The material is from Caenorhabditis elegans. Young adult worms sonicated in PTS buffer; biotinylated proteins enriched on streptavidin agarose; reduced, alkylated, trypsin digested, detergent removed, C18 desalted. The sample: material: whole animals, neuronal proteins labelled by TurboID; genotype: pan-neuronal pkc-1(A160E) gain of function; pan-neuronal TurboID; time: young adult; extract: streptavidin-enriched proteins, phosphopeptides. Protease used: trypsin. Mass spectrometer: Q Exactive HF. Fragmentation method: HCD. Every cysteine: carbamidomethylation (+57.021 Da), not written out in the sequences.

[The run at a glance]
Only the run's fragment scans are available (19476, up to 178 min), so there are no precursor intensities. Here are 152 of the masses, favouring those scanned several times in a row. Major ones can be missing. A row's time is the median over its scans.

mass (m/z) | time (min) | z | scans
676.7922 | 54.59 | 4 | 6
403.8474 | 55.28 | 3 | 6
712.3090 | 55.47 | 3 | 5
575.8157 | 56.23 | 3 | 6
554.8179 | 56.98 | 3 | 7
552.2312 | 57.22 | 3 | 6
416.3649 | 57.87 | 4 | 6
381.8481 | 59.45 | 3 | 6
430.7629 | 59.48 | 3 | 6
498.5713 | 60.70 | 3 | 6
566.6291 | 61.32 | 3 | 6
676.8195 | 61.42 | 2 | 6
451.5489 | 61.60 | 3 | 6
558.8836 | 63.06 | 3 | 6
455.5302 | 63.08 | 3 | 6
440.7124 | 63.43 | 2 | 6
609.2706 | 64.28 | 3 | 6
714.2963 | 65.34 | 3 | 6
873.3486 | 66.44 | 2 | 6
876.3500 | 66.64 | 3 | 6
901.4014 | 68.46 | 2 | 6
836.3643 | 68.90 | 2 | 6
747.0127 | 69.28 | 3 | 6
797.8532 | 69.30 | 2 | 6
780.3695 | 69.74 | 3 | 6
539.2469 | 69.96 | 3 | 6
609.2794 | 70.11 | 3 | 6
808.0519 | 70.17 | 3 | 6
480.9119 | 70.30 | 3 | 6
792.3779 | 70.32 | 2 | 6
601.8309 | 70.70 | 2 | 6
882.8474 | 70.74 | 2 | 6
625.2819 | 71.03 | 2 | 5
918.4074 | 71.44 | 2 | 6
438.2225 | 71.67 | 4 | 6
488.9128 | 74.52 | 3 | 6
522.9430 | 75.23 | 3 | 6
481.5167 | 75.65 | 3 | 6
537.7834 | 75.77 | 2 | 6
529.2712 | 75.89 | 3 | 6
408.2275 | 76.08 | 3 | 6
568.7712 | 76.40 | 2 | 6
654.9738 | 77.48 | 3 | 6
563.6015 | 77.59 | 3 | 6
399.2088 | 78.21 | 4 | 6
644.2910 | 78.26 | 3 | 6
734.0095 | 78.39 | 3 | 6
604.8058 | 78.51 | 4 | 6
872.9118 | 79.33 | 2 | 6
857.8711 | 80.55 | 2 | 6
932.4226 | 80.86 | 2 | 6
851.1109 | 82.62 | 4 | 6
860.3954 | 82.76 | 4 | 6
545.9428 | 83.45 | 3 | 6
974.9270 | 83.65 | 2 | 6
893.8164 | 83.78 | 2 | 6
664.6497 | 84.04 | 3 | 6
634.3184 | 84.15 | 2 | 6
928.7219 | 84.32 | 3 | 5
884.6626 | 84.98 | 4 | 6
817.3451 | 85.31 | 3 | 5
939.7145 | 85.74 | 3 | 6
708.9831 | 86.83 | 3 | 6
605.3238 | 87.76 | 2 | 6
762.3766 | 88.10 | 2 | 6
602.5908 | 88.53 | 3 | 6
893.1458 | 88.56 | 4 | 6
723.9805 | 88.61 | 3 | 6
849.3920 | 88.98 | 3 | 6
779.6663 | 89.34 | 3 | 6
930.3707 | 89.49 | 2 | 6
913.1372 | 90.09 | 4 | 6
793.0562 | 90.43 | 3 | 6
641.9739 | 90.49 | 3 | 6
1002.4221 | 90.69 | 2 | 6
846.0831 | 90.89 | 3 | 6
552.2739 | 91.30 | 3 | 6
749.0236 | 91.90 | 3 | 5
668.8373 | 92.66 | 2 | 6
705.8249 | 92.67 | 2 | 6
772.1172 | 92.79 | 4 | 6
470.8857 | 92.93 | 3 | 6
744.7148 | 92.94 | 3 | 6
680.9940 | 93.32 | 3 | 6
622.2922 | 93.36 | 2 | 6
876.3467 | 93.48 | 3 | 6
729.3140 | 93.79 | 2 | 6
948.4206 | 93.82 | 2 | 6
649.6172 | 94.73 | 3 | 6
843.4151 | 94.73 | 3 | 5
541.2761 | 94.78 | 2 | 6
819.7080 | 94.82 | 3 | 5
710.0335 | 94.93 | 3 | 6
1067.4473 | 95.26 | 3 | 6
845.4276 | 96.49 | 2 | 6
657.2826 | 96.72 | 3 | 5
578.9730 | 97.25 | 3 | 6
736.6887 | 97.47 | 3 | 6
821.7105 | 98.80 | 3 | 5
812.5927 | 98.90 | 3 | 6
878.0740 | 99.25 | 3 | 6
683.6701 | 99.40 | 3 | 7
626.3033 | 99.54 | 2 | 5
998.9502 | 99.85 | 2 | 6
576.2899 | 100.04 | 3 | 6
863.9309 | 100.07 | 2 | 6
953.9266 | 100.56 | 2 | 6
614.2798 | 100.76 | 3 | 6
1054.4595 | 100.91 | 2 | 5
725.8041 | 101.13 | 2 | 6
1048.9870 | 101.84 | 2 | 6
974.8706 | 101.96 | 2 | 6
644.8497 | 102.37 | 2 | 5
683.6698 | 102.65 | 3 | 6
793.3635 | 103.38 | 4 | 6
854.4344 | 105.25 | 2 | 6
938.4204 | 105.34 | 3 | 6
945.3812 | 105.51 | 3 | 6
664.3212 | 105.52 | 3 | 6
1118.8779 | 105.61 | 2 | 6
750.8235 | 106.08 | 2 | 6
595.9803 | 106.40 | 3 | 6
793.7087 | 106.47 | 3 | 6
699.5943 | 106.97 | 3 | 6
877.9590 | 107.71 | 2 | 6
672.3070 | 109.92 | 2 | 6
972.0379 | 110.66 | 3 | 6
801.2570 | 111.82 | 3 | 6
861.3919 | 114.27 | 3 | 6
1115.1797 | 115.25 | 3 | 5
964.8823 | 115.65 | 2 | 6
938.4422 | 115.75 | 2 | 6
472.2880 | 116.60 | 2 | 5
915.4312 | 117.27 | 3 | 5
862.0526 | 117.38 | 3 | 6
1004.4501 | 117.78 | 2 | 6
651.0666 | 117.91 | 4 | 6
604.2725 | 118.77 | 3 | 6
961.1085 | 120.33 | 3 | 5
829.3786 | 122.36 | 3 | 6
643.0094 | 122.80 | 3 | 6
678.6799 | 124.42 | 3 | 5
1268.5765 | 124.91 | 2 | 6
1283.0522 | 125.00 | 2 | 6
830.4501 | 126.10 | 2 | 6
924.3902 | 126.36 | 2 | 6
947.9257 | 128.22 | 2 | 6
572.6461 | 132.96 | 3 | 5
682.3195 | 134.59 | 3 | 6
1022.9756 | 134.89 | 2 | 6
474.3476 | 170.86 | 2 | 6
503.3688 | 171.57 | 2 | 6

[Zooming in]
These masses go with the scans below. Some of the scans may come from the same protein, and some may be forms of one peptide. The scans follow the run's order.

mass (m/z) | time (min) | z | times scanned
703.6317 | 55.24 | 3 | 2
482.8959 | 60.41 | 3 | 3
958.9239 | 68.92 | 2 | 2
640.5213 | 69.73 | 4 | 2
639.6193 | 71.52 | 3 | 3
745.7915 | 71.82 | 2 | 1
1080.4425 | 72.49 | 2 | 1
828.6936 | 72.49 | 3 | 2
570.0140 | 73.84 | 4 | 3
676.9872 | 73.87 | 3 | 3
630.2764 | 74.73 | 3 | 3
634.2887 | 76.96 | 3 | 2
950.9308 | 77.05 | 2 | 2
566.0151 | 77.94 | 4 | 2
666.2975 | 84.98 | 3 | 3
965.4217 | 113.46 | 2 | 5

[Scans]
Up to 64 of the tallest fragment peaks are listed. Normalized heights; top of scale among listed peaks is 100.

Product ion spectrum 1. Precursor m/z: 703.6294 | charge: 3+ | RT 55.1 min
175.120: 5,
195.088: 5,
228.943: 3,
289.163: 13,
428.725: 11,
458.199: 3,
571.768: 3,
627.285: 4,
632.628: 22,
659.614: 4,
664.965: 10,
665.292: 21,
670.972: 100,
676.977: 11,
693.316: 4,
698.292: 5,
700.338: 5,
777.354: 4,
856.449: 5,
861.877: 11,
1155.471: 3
Peak labels: {"175.12": "y1 +R", "289.16": "y2 +N", "700.34": "y6", "856.45": "y7 +R", "428.73": "y7^2+", "571.77": "y10^2+ +NGD", "693.32": "y12^2+ +NE", "665.29": "y17^3+", "458.20": "b4", "627.29": "y11-18^2+", "777.35": "y14-98^2+", "1155.47": "b11-98", "861.88": "b16-98^2+", "670.97": "prec-98^3+"}
Top hit: DGERVS(ph)NENGDRPQGENR, probability 0.90

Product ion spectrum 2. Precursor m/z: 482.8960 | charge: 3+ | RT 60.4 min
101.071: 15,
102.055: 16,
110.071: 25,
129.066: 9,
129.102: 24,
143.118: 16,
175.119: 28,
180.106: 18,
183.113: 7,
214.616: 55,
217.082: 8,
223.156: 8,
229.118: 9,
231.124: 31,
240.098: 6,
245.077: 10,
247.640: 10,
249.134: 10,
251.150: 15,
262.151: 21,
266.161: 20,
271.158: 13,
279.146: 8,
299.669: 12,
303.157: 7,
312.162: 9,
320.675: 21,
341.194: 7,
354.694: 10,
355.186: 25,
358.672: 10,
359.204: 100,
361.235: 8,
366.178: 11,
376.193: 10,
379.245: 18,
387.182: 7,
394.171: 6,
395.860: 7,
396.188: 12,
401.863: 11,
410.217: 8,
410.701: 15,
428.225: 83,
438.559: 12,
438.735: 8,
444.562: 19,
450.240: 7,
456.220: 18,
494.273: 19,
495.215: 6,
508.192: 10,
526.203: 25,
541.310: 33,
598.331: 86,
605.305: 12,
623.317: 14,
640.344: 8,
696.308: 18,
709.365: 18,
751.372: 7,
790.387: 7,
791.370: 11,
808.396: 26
Peak labels: {"175.12": "y1 +R", "262.15": "y2 +S", "359.20": "y3 +P", "180.11": "y3^2+", "526.20": "y4 +S(ph)", "696.31": "y6 +GL", "266.16": "b2 +KH", "379.25": "b3 +L", "494.27": "b4 +D", "247.64": "b4^2+", "623.32": "b5 +E", "312.16": "b5^2+", "751.37": "b6 +Q", "376.19": "b6^2+", "808.40": "b7 +G", "341.19": "y3-18", "428.23": "y4-98", "508.19": "y4-18", "214.62": "y4-98^2+", "541.31": "y5-98", "271.16": "y5-98^2+", "598.33": "y6-98", "299.67": "y6-98^2+", "249.13": "b2-17", "361.24": "b3-18", "605.31": "b5-18", "303.16": "b5-18^2+", "790.39": "b7-18", "791.37": "b7-17", "396.19": "b7-17^2+", "450.24": "prec-98^3+", "217.08": "DE-28 internal", "223.16": "HL-28 internal", "229.12": "LD internal", "245.08": "DE internal", "251.15": "HL internal", "366.18": "HLD internal", "101.07": "immonium Q", "102.06": "immonium E", "110.07": "immonium H"}
Top hit: KHLDEQGLS(ph)PSR, probability 0.99

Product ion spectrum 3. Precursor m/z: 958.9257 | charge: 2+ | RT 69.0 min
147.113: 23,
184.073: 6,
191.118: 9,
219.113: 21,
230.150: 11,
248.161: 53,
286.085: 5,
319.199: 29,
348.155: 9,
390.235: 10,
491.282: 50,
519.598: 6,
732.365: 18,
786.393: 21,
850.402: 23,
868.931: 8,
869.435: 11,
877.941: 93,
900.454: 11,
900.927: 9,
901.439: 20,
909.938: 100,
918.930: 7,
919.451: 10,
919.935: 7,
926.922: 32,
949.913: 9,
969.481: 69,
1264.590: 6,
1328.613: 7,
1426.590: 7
Peak labels: {"147.11": "y1 +K", "248.16": "y2 +T", "319.20": "y3 +A", "390.24": "y4 +A", "491.28": "y5 +T", "850.40": "y8 +PM(ox)D", "219.11": "b2 +FA", "348.16": "b3 +E", "732.37": "b6 +VER", "900.45": "b8 +PA", "230.15": "y2-18", "969.48": "b9-98", "191.12": "a2", "909.94": "prec-98^2+", "926.92": "prec-64^2+", "949.91": "prec-18^2+"}
Top hit: FAEVERPAS(ph)PM(ox)DTAATK, probability 0.99

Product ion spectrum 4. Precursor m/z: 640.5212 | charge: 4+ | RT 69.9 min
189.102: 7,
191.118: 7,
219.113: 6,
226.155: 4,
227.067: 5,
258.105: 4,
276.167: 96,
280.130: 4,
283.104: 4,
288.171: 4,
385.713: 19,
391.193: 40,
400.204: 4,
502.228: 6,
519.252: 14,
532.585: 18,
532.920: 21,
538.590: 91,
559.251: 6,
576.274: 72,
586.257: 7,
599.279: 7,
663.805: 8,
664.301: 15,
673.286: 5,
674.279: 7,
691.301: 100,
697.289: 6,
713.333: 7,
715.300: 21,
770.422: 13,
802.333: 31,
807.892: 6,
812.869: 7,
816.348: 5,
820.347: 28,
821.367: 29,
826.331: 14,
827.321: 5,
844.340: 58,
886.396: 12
Peak labels: {"276.17": "y2 +TR", "391.19": "y3 +D", "519.25": "y4 +Q", "576.27": "y5 +G", "691.30": "y6 +D", "820.35": "y7 +E", "586.26": "b5", "715.30": "b6 +E", "844.34": "b7 +E", "599.28": "b10^2+ +PKQ", "663.81": "b11^2+ +E", "713.33": "b12^2+ +V", "502.23": "y4-17", "559.25": "y5-17", "280.13": "y5-17^2+", "673.29": "y6-18", "674.28": "y6-17", "802.33": "y7-18", "227.07": "b2-17", "697.29": "b6-18", "826.33": "b7-18", "827.32": "b7-17", "816.35": "a7", "226.16": "PK internal"}
Top hit: ENREGEEPKQEVS(ph)FEDGQDTR, probability 0.99

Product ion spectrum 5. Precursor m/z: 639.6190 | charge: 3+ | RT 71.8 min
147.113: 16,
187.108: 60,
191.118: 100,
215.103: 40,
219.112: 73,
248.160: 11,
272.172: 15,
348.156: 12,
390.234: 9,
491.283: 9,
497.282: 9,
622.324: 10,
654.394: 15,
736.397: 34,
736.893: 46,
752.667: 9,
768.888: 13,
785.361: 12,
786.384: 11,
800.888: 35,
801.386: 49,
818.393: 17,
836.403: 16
The same neutral mass as scan 3, at another charge, but 3 min later. Recurring here: scan 3's b2, b3, y1, y2, y4 and y5.
Peak labels: {"147.11": "y1 +K", "248.16": "y2 +T", "390.23": "y4 +AA", "491.28": "y5 +T", "785.36": "y14^2+", "219.11": "b2 +FA", "348.16": "b3 +E", "187.11": "y4-17^2+", "800.89": "y15-98^2+", "836.40": "y16-98^2+", "191.12": "a2", "801.39": "y15-98^2+ isotope"}
Top hit: FAEVERPAS(ph)PM(ox)DTAATK, probability 0.90

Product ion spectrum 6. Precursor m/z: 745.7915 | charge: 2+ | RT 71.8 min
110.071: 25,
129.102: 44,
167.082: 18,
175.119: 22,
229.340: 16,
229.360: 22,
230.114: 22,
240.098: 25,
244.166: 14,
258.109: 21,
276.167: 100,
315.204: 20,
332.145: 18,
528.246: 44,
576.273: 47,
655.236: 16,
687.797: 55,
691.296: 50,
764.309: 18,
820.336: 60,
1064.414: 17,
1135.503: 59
Compared with scan 4, this peptide measures about 1068.49 Da lighter. Recurring here: scan 4's y2, y5, y6 and y7.
Peak labels: {"175.12": "y1 +R", "276.17": "y2 +T", "576.27": "y5 +GQD", "691.30": "y6 +D", "820.34": "y7 +E", "258.11": "b2 +QE", "1135.50": "y10-98", "240.10": "b2-18", "230.11": "a2"}
Top hit: QEVS(ph)FEDGQDTR, probability 0.99

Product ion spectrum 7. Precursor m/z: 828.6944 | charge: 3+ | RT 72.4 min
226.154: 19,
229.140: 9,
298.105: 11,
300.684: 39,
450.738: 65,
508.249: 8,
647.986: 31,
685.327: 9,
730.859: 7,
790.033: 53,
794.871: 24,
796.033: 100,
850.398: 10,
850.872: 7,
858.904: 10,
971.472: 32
Peak labels: {"300.68": "y5^2+", "450.74": "y8^2+ +GQD", "508.25": "y9^2+ +D", "794.87": "y14-98^2+", "858.90": "y15-98^2+", "971.47": "y17-98^2+", "298.11": "b3-18", "796.03": "prec-98^3+", "226.15": "PK internal"}
Top hit: EGEEPKQEVS(ph)FEDGQDTRAPR, probability 0.90

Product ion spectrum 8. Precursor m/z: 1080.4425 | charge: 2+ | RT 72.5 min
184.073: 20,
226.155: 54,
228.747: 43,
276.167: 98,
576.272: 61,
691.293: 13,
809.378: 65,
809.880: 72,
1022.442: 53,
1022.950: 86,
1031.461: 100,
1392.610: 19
Compared with scan 4, this peptide measures about 399.19 Da lighter. The peaks in common include scan 4's y2, y5 and y6.
Peak labels: {"276.17": "y2 +TR", "576.27": "y5 +GQD", "691.29": "y6 +D", "1392.61": "y12-98", "809.38": "y14-98^2+", "1031.46": "prec-98^2+", "226.16": "PK internal", "809.88": "y14-98^2+ isotope"}
Top hit: EGEEPKQEVS(ph)FEDGQDTR, probability 0.90

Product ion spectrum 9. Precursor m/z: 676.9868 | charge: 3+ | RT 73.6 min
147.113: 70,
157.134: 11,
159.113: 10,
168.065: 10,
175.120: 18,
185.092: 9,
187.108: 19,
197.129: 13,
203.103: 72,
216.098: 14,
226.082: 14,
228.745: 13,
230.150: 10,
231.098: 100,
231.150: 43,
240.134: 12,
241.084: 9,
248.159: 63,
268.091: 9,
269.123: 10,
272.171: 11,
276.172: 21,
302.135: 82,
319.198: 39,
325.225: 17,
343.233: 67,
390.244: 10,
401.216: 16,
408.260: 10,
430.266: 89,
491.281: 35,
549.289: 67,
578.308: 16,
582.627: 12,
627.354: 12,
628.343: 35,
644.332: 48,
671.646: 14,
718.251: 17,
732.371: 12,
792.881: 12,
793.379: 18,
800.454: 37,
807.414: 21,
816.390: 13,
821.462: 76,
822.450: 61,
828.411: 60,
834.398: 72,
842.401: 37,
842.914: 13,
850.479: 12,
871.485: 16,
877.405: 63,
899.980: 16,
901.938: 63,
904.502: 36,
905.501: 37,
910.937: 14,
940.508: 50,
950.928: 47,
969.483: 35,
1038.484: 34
Relative to scan 3, the neutral mass is about 112.10 Da heavier. Recurring here: that scan's y1, y2, y3 and y5.
Peak labels: {"147.11": "y1 +K", "248.16": "y2 +T", "319.20": "y3 +A", "491.28": "y5 +TA", "834.40": "y8 +PMD", "877.41": "y16^2+", "950.93": "y17^2+ +F", "276.17": "b2 +KF", "230.15": "y2-18", "187.11": "y4-17^2+", "816.39": "y8-18", "792.88": "y15-98^2+", "828.41": "y16-98^2+", "901.94": "y17-98^2+", "549.29": "b10-98^2+", "842.40": "b16-98^2+", "644.33": "prec-98^3+", "793.38": "y15-98^2+ isotope"}
Top hit: KFAEVERPAS(ph)PMDTAATK, probability 0.90

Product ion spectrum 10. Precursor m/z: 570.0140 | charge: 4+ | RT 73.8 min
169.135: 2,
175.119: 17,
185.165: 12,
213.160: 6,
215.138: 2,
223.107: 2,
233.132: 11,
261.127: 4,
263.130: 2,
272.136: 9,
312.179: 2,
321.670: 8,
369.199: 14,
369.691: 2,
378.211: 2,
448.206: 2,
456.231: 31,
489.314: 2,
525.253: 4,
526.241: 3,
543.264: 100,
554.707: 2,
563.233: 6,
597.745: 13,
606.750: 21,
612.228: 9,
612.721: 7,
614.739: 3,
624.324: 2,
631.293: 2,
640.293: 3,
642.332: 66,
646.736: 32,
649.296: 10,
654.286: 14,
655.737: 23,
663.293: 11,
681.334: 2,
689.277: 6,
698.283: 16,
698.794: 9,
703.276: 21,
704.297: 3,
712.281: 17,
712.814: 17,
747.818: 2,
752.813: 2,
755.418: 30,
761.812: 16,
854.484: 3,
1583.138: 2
Peak labels: {"175.12": "y1 +R", "312.18": "y2 +H", "369.20": "y3 +G", "456.23": "y4 +S", "543.26": "y5 +S", "272.14": "y5^2+", "642.33": "y6 +V", "321.67": "y6^2+", "755.42": "y7 +I", "378.21": "y7^2+", "854.48": "y8 +V", "261.13": "b2 +M(ox)L", "554.71": "b9^2+", "612.23": "b10^2+ +D", "655.74": "b11^2+ +S", "712.28": "b12^2+ +I", "761.81": "b13^2+ +V", "525.25": "y5-18", "526.24": "y5-17", "263.13": "y5-18^2+", "624.32": "y6-18", "448.21": "b8-98^2+", "563.23": "b10-98^2+", "606.75": "b11-98^2+", "646.74": "b11-18^2+", "663.29": "b12-98^2+", "703.28": "b12-18^2+", "752.81": "b13-18^2+", "233.13": "a2", "185.17": "IV-28 internal", "213.16": "IV internal"}
Top hit: M(ox)LKGNS(ph)HEDDSIVIVSSGHR, probability 0.99

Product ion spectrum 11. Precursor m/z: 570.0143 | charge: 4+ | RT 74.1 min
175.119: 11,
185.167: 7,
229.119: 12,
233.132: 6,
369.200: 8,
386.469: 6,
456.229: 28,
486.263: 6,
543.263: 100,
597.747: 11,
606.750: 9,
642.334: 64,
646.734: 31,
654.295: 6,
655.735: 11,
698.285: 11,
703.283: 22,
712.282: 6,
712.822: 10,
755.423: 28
Same precursor as scan 10 and at about the same time. Recurring here: scan 10's b11^2+, b12^2+, y1, y3, y4, y5, y6 and y7.
Peak labels: {"175.12": "y1 +R", "369.20": "y3 +GH", "456.23": "y4 +S", "543.26": "y5 +S", "642.33": "y6 +V", "755.42": "y7 +I", "655.74": "b11^2+", "712.28": "b12^2+ +I", "606.75": "b11-98^2+", "646.73": "b11-18^2+", "703.28": "b12-18^2+", "712.82": "b13-98^2+", "233.13": "a2"}
Top hit: M(ox)LKGNS(ph)HEDDSIVIVSSGHR, probability 0.55; M(ox)LKGNSHEDDS(ph)IVIVSSGHR, probability 0.35
The fragments leave the site open.

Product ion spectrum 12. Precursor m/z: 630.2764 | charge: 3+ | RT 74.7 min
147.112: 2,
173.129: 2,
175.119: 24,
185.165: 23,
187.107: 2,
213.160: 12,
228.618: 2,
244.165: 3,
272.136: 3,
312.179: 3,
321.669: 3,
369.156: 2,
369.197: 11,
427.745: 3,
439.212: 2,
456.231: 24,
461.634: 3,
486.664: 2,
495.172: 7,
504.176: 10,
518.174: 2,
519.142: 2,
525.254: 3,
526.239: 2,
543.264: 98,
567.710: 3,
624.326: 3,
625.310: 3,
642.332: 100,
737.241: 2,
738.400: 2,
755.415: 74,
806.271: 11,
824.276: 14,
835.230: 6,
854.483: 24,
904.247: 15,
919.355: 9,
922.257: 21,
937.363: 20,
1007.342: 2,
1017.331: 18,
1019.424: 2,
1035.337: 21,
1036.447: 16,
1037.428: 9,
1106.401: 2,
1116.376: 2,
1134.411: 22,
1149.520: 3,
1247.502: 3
Against scan 10, the neutral mass is about 388.22 Da lighter. Recurring here: scan 10's y3, y4, y5, y5^2+, y6, y6^2+, y7 and y8. Shifted by that mass, divided by the ion's charge: that scan's b11^2+ to 461.63 (b8^2+ here), b12^2+ to 518.17 (b9^2+ here), b13^2+ to 567.71 (b10^2+ here).
Peak labels: {"175.12": "y1 +R", "312.18": "y2 +H", "369.20": "y3 +G", "456.23": "y4 +S", "228.62": "y4^2+", "543.26": "y5 +S", "272.14": "y5^2+", "642.33": "y6 +V", "321.67": "y6^2+", "755.42": "y7 +I", "854.48": "y8 +V", "427.75": "y8^2+", "835.23": "b7", "922.26": "b8 +S", "461.63": "b8^2+", "1035.34": "b9 +I", "518.17": "b9^2+", "1134.41": "b10 +V", "567.71": "b10^2+", "1247.50": "b11 +I", "525.25": "y5-18", "526.24": "y5-17", "624.33": "y6-18", "625.31": "y6-17", "737.24": "b7-98", "824.28": "b8-98", "904.25": "b8-18", "937.36": "b9-98", "1017.33": "b9-18", "1149.52": "b11-98", "1007.34": "a9", "185.17": "IV-28 internal", "187.11": "VS internal", "213.16": "IV internal"}
Top hit: GNS(ph)HEDDSIVIVSSGHR, probability 0.99

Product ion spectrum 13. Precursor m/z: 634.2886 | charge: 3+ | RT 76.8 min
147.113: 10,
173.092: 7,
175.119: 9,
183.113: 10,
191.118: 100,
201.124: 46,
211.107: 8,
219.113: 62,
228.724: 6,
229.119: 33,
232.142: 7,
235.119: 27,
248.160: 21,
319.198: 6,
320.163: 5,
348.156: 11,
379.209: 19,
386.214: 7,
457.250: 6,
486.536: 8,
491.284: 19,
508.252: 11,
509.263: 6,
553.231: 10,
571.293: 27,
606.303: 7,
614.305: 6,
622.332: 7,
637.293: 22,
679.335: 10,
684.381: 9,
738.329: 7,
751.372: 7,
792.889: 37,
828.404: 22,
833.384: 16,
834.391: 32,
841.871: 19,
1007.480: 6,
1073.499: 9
Relative to scan 5, this peptide measures about 15.99 Da lighter. Shared peaks include that scan's b2, b3, y1, y2 and y5.
Peak labels: {"147.11": "y1 +K", "248.16": "y2 +T", "319.20": "y3 +A", "491.28": "y5 +TA", "606.30": "y6 +D", "841.87": "y15^2+", "219.11": "b2 +FA", "348.16": "b3 +E", "614.31": "y12-98^2+", "792.89": "y15-98^2+", "828.40": "y16-98^2+", "191.12": "a2", "320.16": "a3", "173.09": "TA internal", "201.12": "EV-28 internal", "211.11": "EV-18 internal", "229.12": "EV internal"}
Top hit: FAEVERPAS(ph)PMDTAATK, probability 0.99

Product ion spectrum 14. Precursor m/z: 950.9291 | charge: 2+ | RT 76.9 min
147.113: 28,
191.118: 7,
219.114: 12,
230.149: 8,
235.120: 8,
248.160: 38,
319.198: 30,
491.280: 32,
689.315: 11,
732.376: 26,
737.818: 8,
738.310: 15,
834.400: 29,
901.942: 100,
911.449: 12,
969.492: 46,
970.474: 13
Same neutral mass as scan 13, in a different charge state and at about the same time. Shared peaks include that scan's b2, y1, y2, y3 and y5.
Peak labels: {"147.11": "y1 +K", "248.16": "y2 +T", "319.20": "y3 +A", "491.28": "y5 +TA", "834.40": "y8 +PMD", "219.11": "b2 +FA", "732.38": "b6", "230.15": "y2-18", "969.49": "b9-98", "191.12": "a2", "901.94": "prec-98^2+"}
Top hit: FAEVERPAS(ph)PMDTAATK, probability 0.90

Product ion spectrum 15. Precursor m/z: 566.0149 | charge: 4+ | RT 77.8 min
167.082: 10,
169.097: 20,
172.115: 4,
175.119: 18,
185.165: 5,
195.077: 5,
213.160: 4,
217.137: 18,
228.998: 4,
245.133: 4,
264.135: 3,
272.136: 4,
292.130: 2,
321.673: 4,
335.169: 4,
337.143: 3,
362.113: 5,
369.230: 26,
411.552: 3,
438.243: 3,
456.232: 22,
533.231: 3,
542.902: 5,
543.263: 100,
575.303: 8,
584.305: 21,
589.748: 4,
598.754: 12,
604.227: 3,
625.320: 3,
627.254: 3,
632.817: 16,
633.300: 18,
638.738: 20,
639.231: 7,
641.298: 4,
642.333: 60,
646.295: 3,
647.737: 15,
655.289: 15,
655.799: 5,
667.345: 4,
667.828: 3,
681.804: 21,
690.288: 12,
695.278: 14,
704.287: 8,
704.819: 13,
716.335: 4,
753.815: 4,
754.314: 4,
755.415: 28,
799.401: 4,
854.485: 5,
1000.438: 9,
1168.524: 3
Against scan 10, the neutral mass is about 16.00 Da lighter. The peaks in common include that scan's y1, y4, y5, y5^2+, y6, y6^2+, y7 and y8. Moved by the same mass, divided by the ion's charge: that scan's b2 to 245.13, b10^2+ to 604.23, b11^2+ to 647.74, b12^2+ to 704.29, b13^2+ to 753.82.
Peak labels: {"175.12": "y1 +R", "456.23": "y4 +SGH", "543.26": "y5 +S", "272.14": "y5^2+", "642.33": "y6 +V", "321.67": "y6^2+", "755.42": "y7 +I", "854.49": "y8 +V", "245.13": "b2 +ML", "604.23": "b10^2+", "647.74": "b11^2+ +S", "704.29": "b12^2+ +I", "753.82": "b13^2+ +V", "1000.44": "y18-17^2+", "264.14": "b5-17^2+", "598.75": "b11-98^2+", "638.74": "b11-18^2+", "639.23": "b11-17^2+", "695.28": "b12-18^2+", "217.14": "a2", "185.17": "IV-28 internal", "213.16": "IV internal", "754.31": "b13^2+ isotope"}
Top hit: MLKGNS(ph)HEDDSIVIVSSGHR, probability 0.80; MLKGNSHEDDS(ph)IVIVSSGHR, probability 0.10
The fragments leave the site open.

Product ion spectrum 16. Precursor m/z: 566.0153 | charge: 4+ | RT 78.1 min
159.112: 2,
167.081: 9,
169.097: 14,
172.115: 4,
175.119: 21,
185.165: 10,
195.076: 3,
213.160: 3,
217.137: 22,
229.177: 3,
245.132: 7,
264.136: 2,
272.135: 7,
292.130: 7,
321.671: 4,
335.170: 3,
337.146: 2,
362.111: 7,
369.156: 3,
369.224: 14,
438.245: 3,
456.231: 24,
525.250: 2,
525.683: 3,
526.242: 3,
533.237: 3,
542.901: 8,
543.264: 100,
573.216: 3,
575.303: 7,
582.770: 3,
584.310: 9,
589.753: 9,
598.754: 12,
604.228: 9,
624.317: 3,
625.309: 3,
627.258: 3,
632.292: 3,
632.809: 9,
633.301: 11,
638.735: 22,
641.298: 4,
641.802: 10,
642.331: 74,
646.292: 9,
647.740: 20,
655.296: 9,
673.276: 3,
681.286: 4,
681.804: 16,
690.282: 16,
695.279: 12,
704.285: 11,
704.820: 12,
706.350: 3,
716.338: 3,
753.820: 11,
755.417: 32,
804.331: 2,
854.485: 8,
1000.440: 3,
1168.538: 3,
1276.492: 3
Relative to scan 10, the neutral mass is about 15.99 Da lighter. The peaks in common include that scan's y1, y4, y5, y5^2+, y6, y6^2+, y7 and y8. Shifted by that mass, divided by the ion's charge: scan 10's b2 to 245.13, b10^2+ to 604.23, b11^2+ to 647.74, b12^2+ to 704.29, b13^2+ to 753.82.
Peak labels: {"175.12": "y1 +R", "456.23": "y4 +SGH", "543.26": "y5 +S", "272.14": "y5^2+", "642.33": "y6 +V", "321.67": "y6^2+", "755.42": "y7 +I", "854.49": "y8 +V", "245.13": "b2 +ML", "604.23": "b10^2+", "647.74": "b11^2+ +S", "704.29": "b12^2+ +I", "753.82": "b13^2+ +V", "525.25": "y5-18", "526.24": "y5-17", "624.32": "y6-18", "625.31": "y6-17", "1000.44": "y18-17^2+", "264.14": "b5-17^2+", "598.75": "b11-98^2+", "638.74": "b11-18^2+", "655.30": "b12-98^2+", "695.28": "b12-18^2+", "217.14": "a2", "185.17": "IV-28 internal", "213.16": "IV internal"}
Top hit: MLKGNS(ph)HEDDSIVIVSSGHR, probability 0.85

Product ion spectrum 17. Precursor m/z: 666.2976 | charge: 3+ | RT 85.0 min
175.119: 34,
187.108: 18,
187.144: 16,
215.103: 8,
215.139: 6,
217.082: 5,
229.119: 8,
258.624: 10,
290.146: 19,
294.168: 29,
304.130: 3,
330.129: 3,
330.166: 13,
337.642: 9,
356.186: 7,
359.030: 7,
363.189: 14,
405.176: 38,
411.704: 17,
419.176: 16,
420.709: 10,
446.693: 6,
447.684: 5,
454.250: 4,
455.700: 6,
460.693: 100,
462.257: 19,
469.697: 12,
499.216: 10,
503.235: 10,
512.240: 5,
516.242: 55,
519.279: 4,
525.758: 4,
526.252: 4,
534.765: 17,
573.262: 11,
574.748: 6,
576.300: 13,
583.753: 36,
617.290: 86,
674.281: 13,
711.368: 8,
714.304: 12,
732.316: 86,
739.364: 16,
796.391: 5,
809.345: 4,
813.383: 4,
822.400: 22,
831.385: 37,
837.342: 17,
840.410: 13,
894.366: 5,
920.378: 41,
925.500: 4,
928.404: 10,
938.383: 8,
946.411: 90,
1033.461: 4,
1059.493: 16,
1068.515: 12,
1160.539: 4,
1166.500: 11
Peak labels: {"175.12": "y1 +R", "290.15": "y2 +D", "516.24": "y4 +PE", "258.62": "y4^2+", "617.29": "y5 +T", "732.32": "y6 +D", "831.39": "y7 +V", "946.41": "y8 +D", "1059.49": "y9 +I", "1160.54": "y10 +T", "294.17": "b2 +RH", "674.28": "b6", "337.64": "b6^2+", "837.34": "b7 +Y", "419.18": "b7^2+", "938.38": "b8 +T", "469.70": "b8^2+", "1166.50": "b10 +ID", "583.75": "b10^2+", "499.22": "y4-17", "714.30": "y6-18", "928.40": "y8-18", "363.19": "b3-98", "462.26": "b4-98", "519.28": "b5-98", "576.30": "b6-98", "739.36": "b7-98", "840.41": "b8-98", "920.38": "b8-18", "420.71": "b8-98^2+", "460.69": "b8-18^2+", "1033.46": "b9-18", "1068.52": "b10-98", "534.77": "b10-98^2+", "574.75": "b10-18^2+", "809.35": "a7", "187.11": "DV-28 internal", "187.14": "TI-28 internal", "215.10": "DV internal", "215.14": "TI internal", "217.08": "DT internal", "229.12": "ID internal", "330.13": "DVD internal", "330.17": "TID internal"}
Top hit: RHS(ph)VGGYTIDVDTPEDR, probability 0.99

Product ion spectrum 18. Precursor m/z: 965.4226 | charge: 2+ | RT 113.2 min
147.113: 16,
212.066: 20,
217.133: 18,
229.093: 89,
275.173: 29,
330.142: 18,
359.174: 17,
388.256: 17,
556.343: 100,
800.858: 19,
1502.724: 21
Peak labels: {"147.11": "y1 +K", "275.17": "y3 +GA", "388.26": "y4 +L", "556.34": "y6 +PA", "800.86": "y15^2+", "229.09": "b2 +NN", "330.14": "b3 +T", "1502.72": "y15-98", "212.07": "b2-17", "359.17": "PFN internal"}
Top hit: NNTPFNAS(ph)DDAFPALGAK, probability 0.90

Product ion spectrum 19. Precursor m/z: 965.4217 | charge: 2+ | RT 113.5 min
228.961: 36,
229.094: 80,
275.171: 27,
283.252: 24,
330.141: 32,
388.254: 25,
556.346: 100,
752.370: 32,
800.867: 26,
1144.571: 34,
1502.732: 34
The same precursor as scan 18 and at about the same time. Shared peaks include scan 18's b2, b3, y3, y4 and y6.
Peak labels: {"275.17": "y3 +GAK", "388.25": "y4 +L", "556.35": "y6 +PA", "229.09": "b2 +NN", "330.14": "b3 +T", "1144.57": "y12-98", "1502.73": "y15-98"}
Top hit: NNTPFNAS(ph)DDAFPALGAK, probability 0.90

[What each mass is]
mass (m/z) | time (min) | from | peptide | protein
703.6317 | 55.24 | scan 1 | DGERVS(ph)NENGDRPQGENR | vig-1
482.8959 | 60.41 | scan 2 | KHLDEQGLS(ph)PSR | RIIa domain-containing protein (Q20199)
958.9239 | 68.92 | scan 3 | FAEVERPAS(ph)PM(ox)DTAATK | RIIa domain-containing protein (Q20199)
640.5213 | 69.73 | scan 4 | ENREGEEPKQEVS(ph)FEDGQDTR | vig-1
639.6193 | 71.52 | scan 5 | FAEVERPAS(ph)PM(ox)DTAATK | RIIa domain-containing protein (Q20199)
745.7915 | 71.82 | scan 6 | QEVS(ph)FEDGQDTR | vig-1
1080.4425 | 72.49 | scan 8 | EGEEPKQEVS(ph)FEDGQDTR | vig-1
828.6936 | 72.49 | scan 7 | EGEEPKQEVS(ph)FEDGQDTRAPR | vig-1
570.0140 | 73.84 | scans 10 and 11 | M(ox)LKGNS(ph)HEDDSIVIVSSGHR | ppk-1
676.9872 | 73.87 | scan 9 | KFAEVERPAS(ph)PMDTAATK | RIIa domain-containing protein (Q20199)
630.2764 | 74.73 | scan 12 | GNS(ph)HEDDSIVIVSSGHR | ppk-1
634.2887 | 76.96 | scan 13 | FAEVERPAS(ph)PMDTAATK | RIIa domain-containing protein (Q20199)
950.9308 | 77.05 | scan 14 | FAEVERPAS(ph)PMDTAATK | RIIa domain-containing protein (Q20199)
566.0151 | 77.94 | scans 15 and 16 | MLKGNS(ph)HEDDSIVIVSSGHR | ppk-1
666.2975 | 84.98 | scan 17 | RHS(ph)VGGYTIDVDTPEDR | RIIa domain-containing protein (Q20199)
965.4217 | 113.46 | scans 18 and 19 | NNTPFNAS(ph)DDAFPALGAK | vig-1

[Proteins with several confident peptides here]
- Scans 1, 4, 6, 7, 8, 18 and 19: 6 peptides of Hyaluronan/mRNA-binding protein domain-containing protein (vig-1, H2KYR1). These scans cover residues 87-104, 131-154 and 361-378 of its 378 residues.
- Scans 2, 3, 5, 9, 13, 14 and 17: 4 peptides of RIIa domain-containing protein (CELE_F39H12.3, Q20199). These scans cover residues 70-87, 127-143 and 186-197 of its 210 residues.
- Scans 10, 11, 12, 15 and 16: 2 peptides of PIPK domain-containing protein (ppk-1, O01759). These scans cover residues 469-488 of its 611 residues.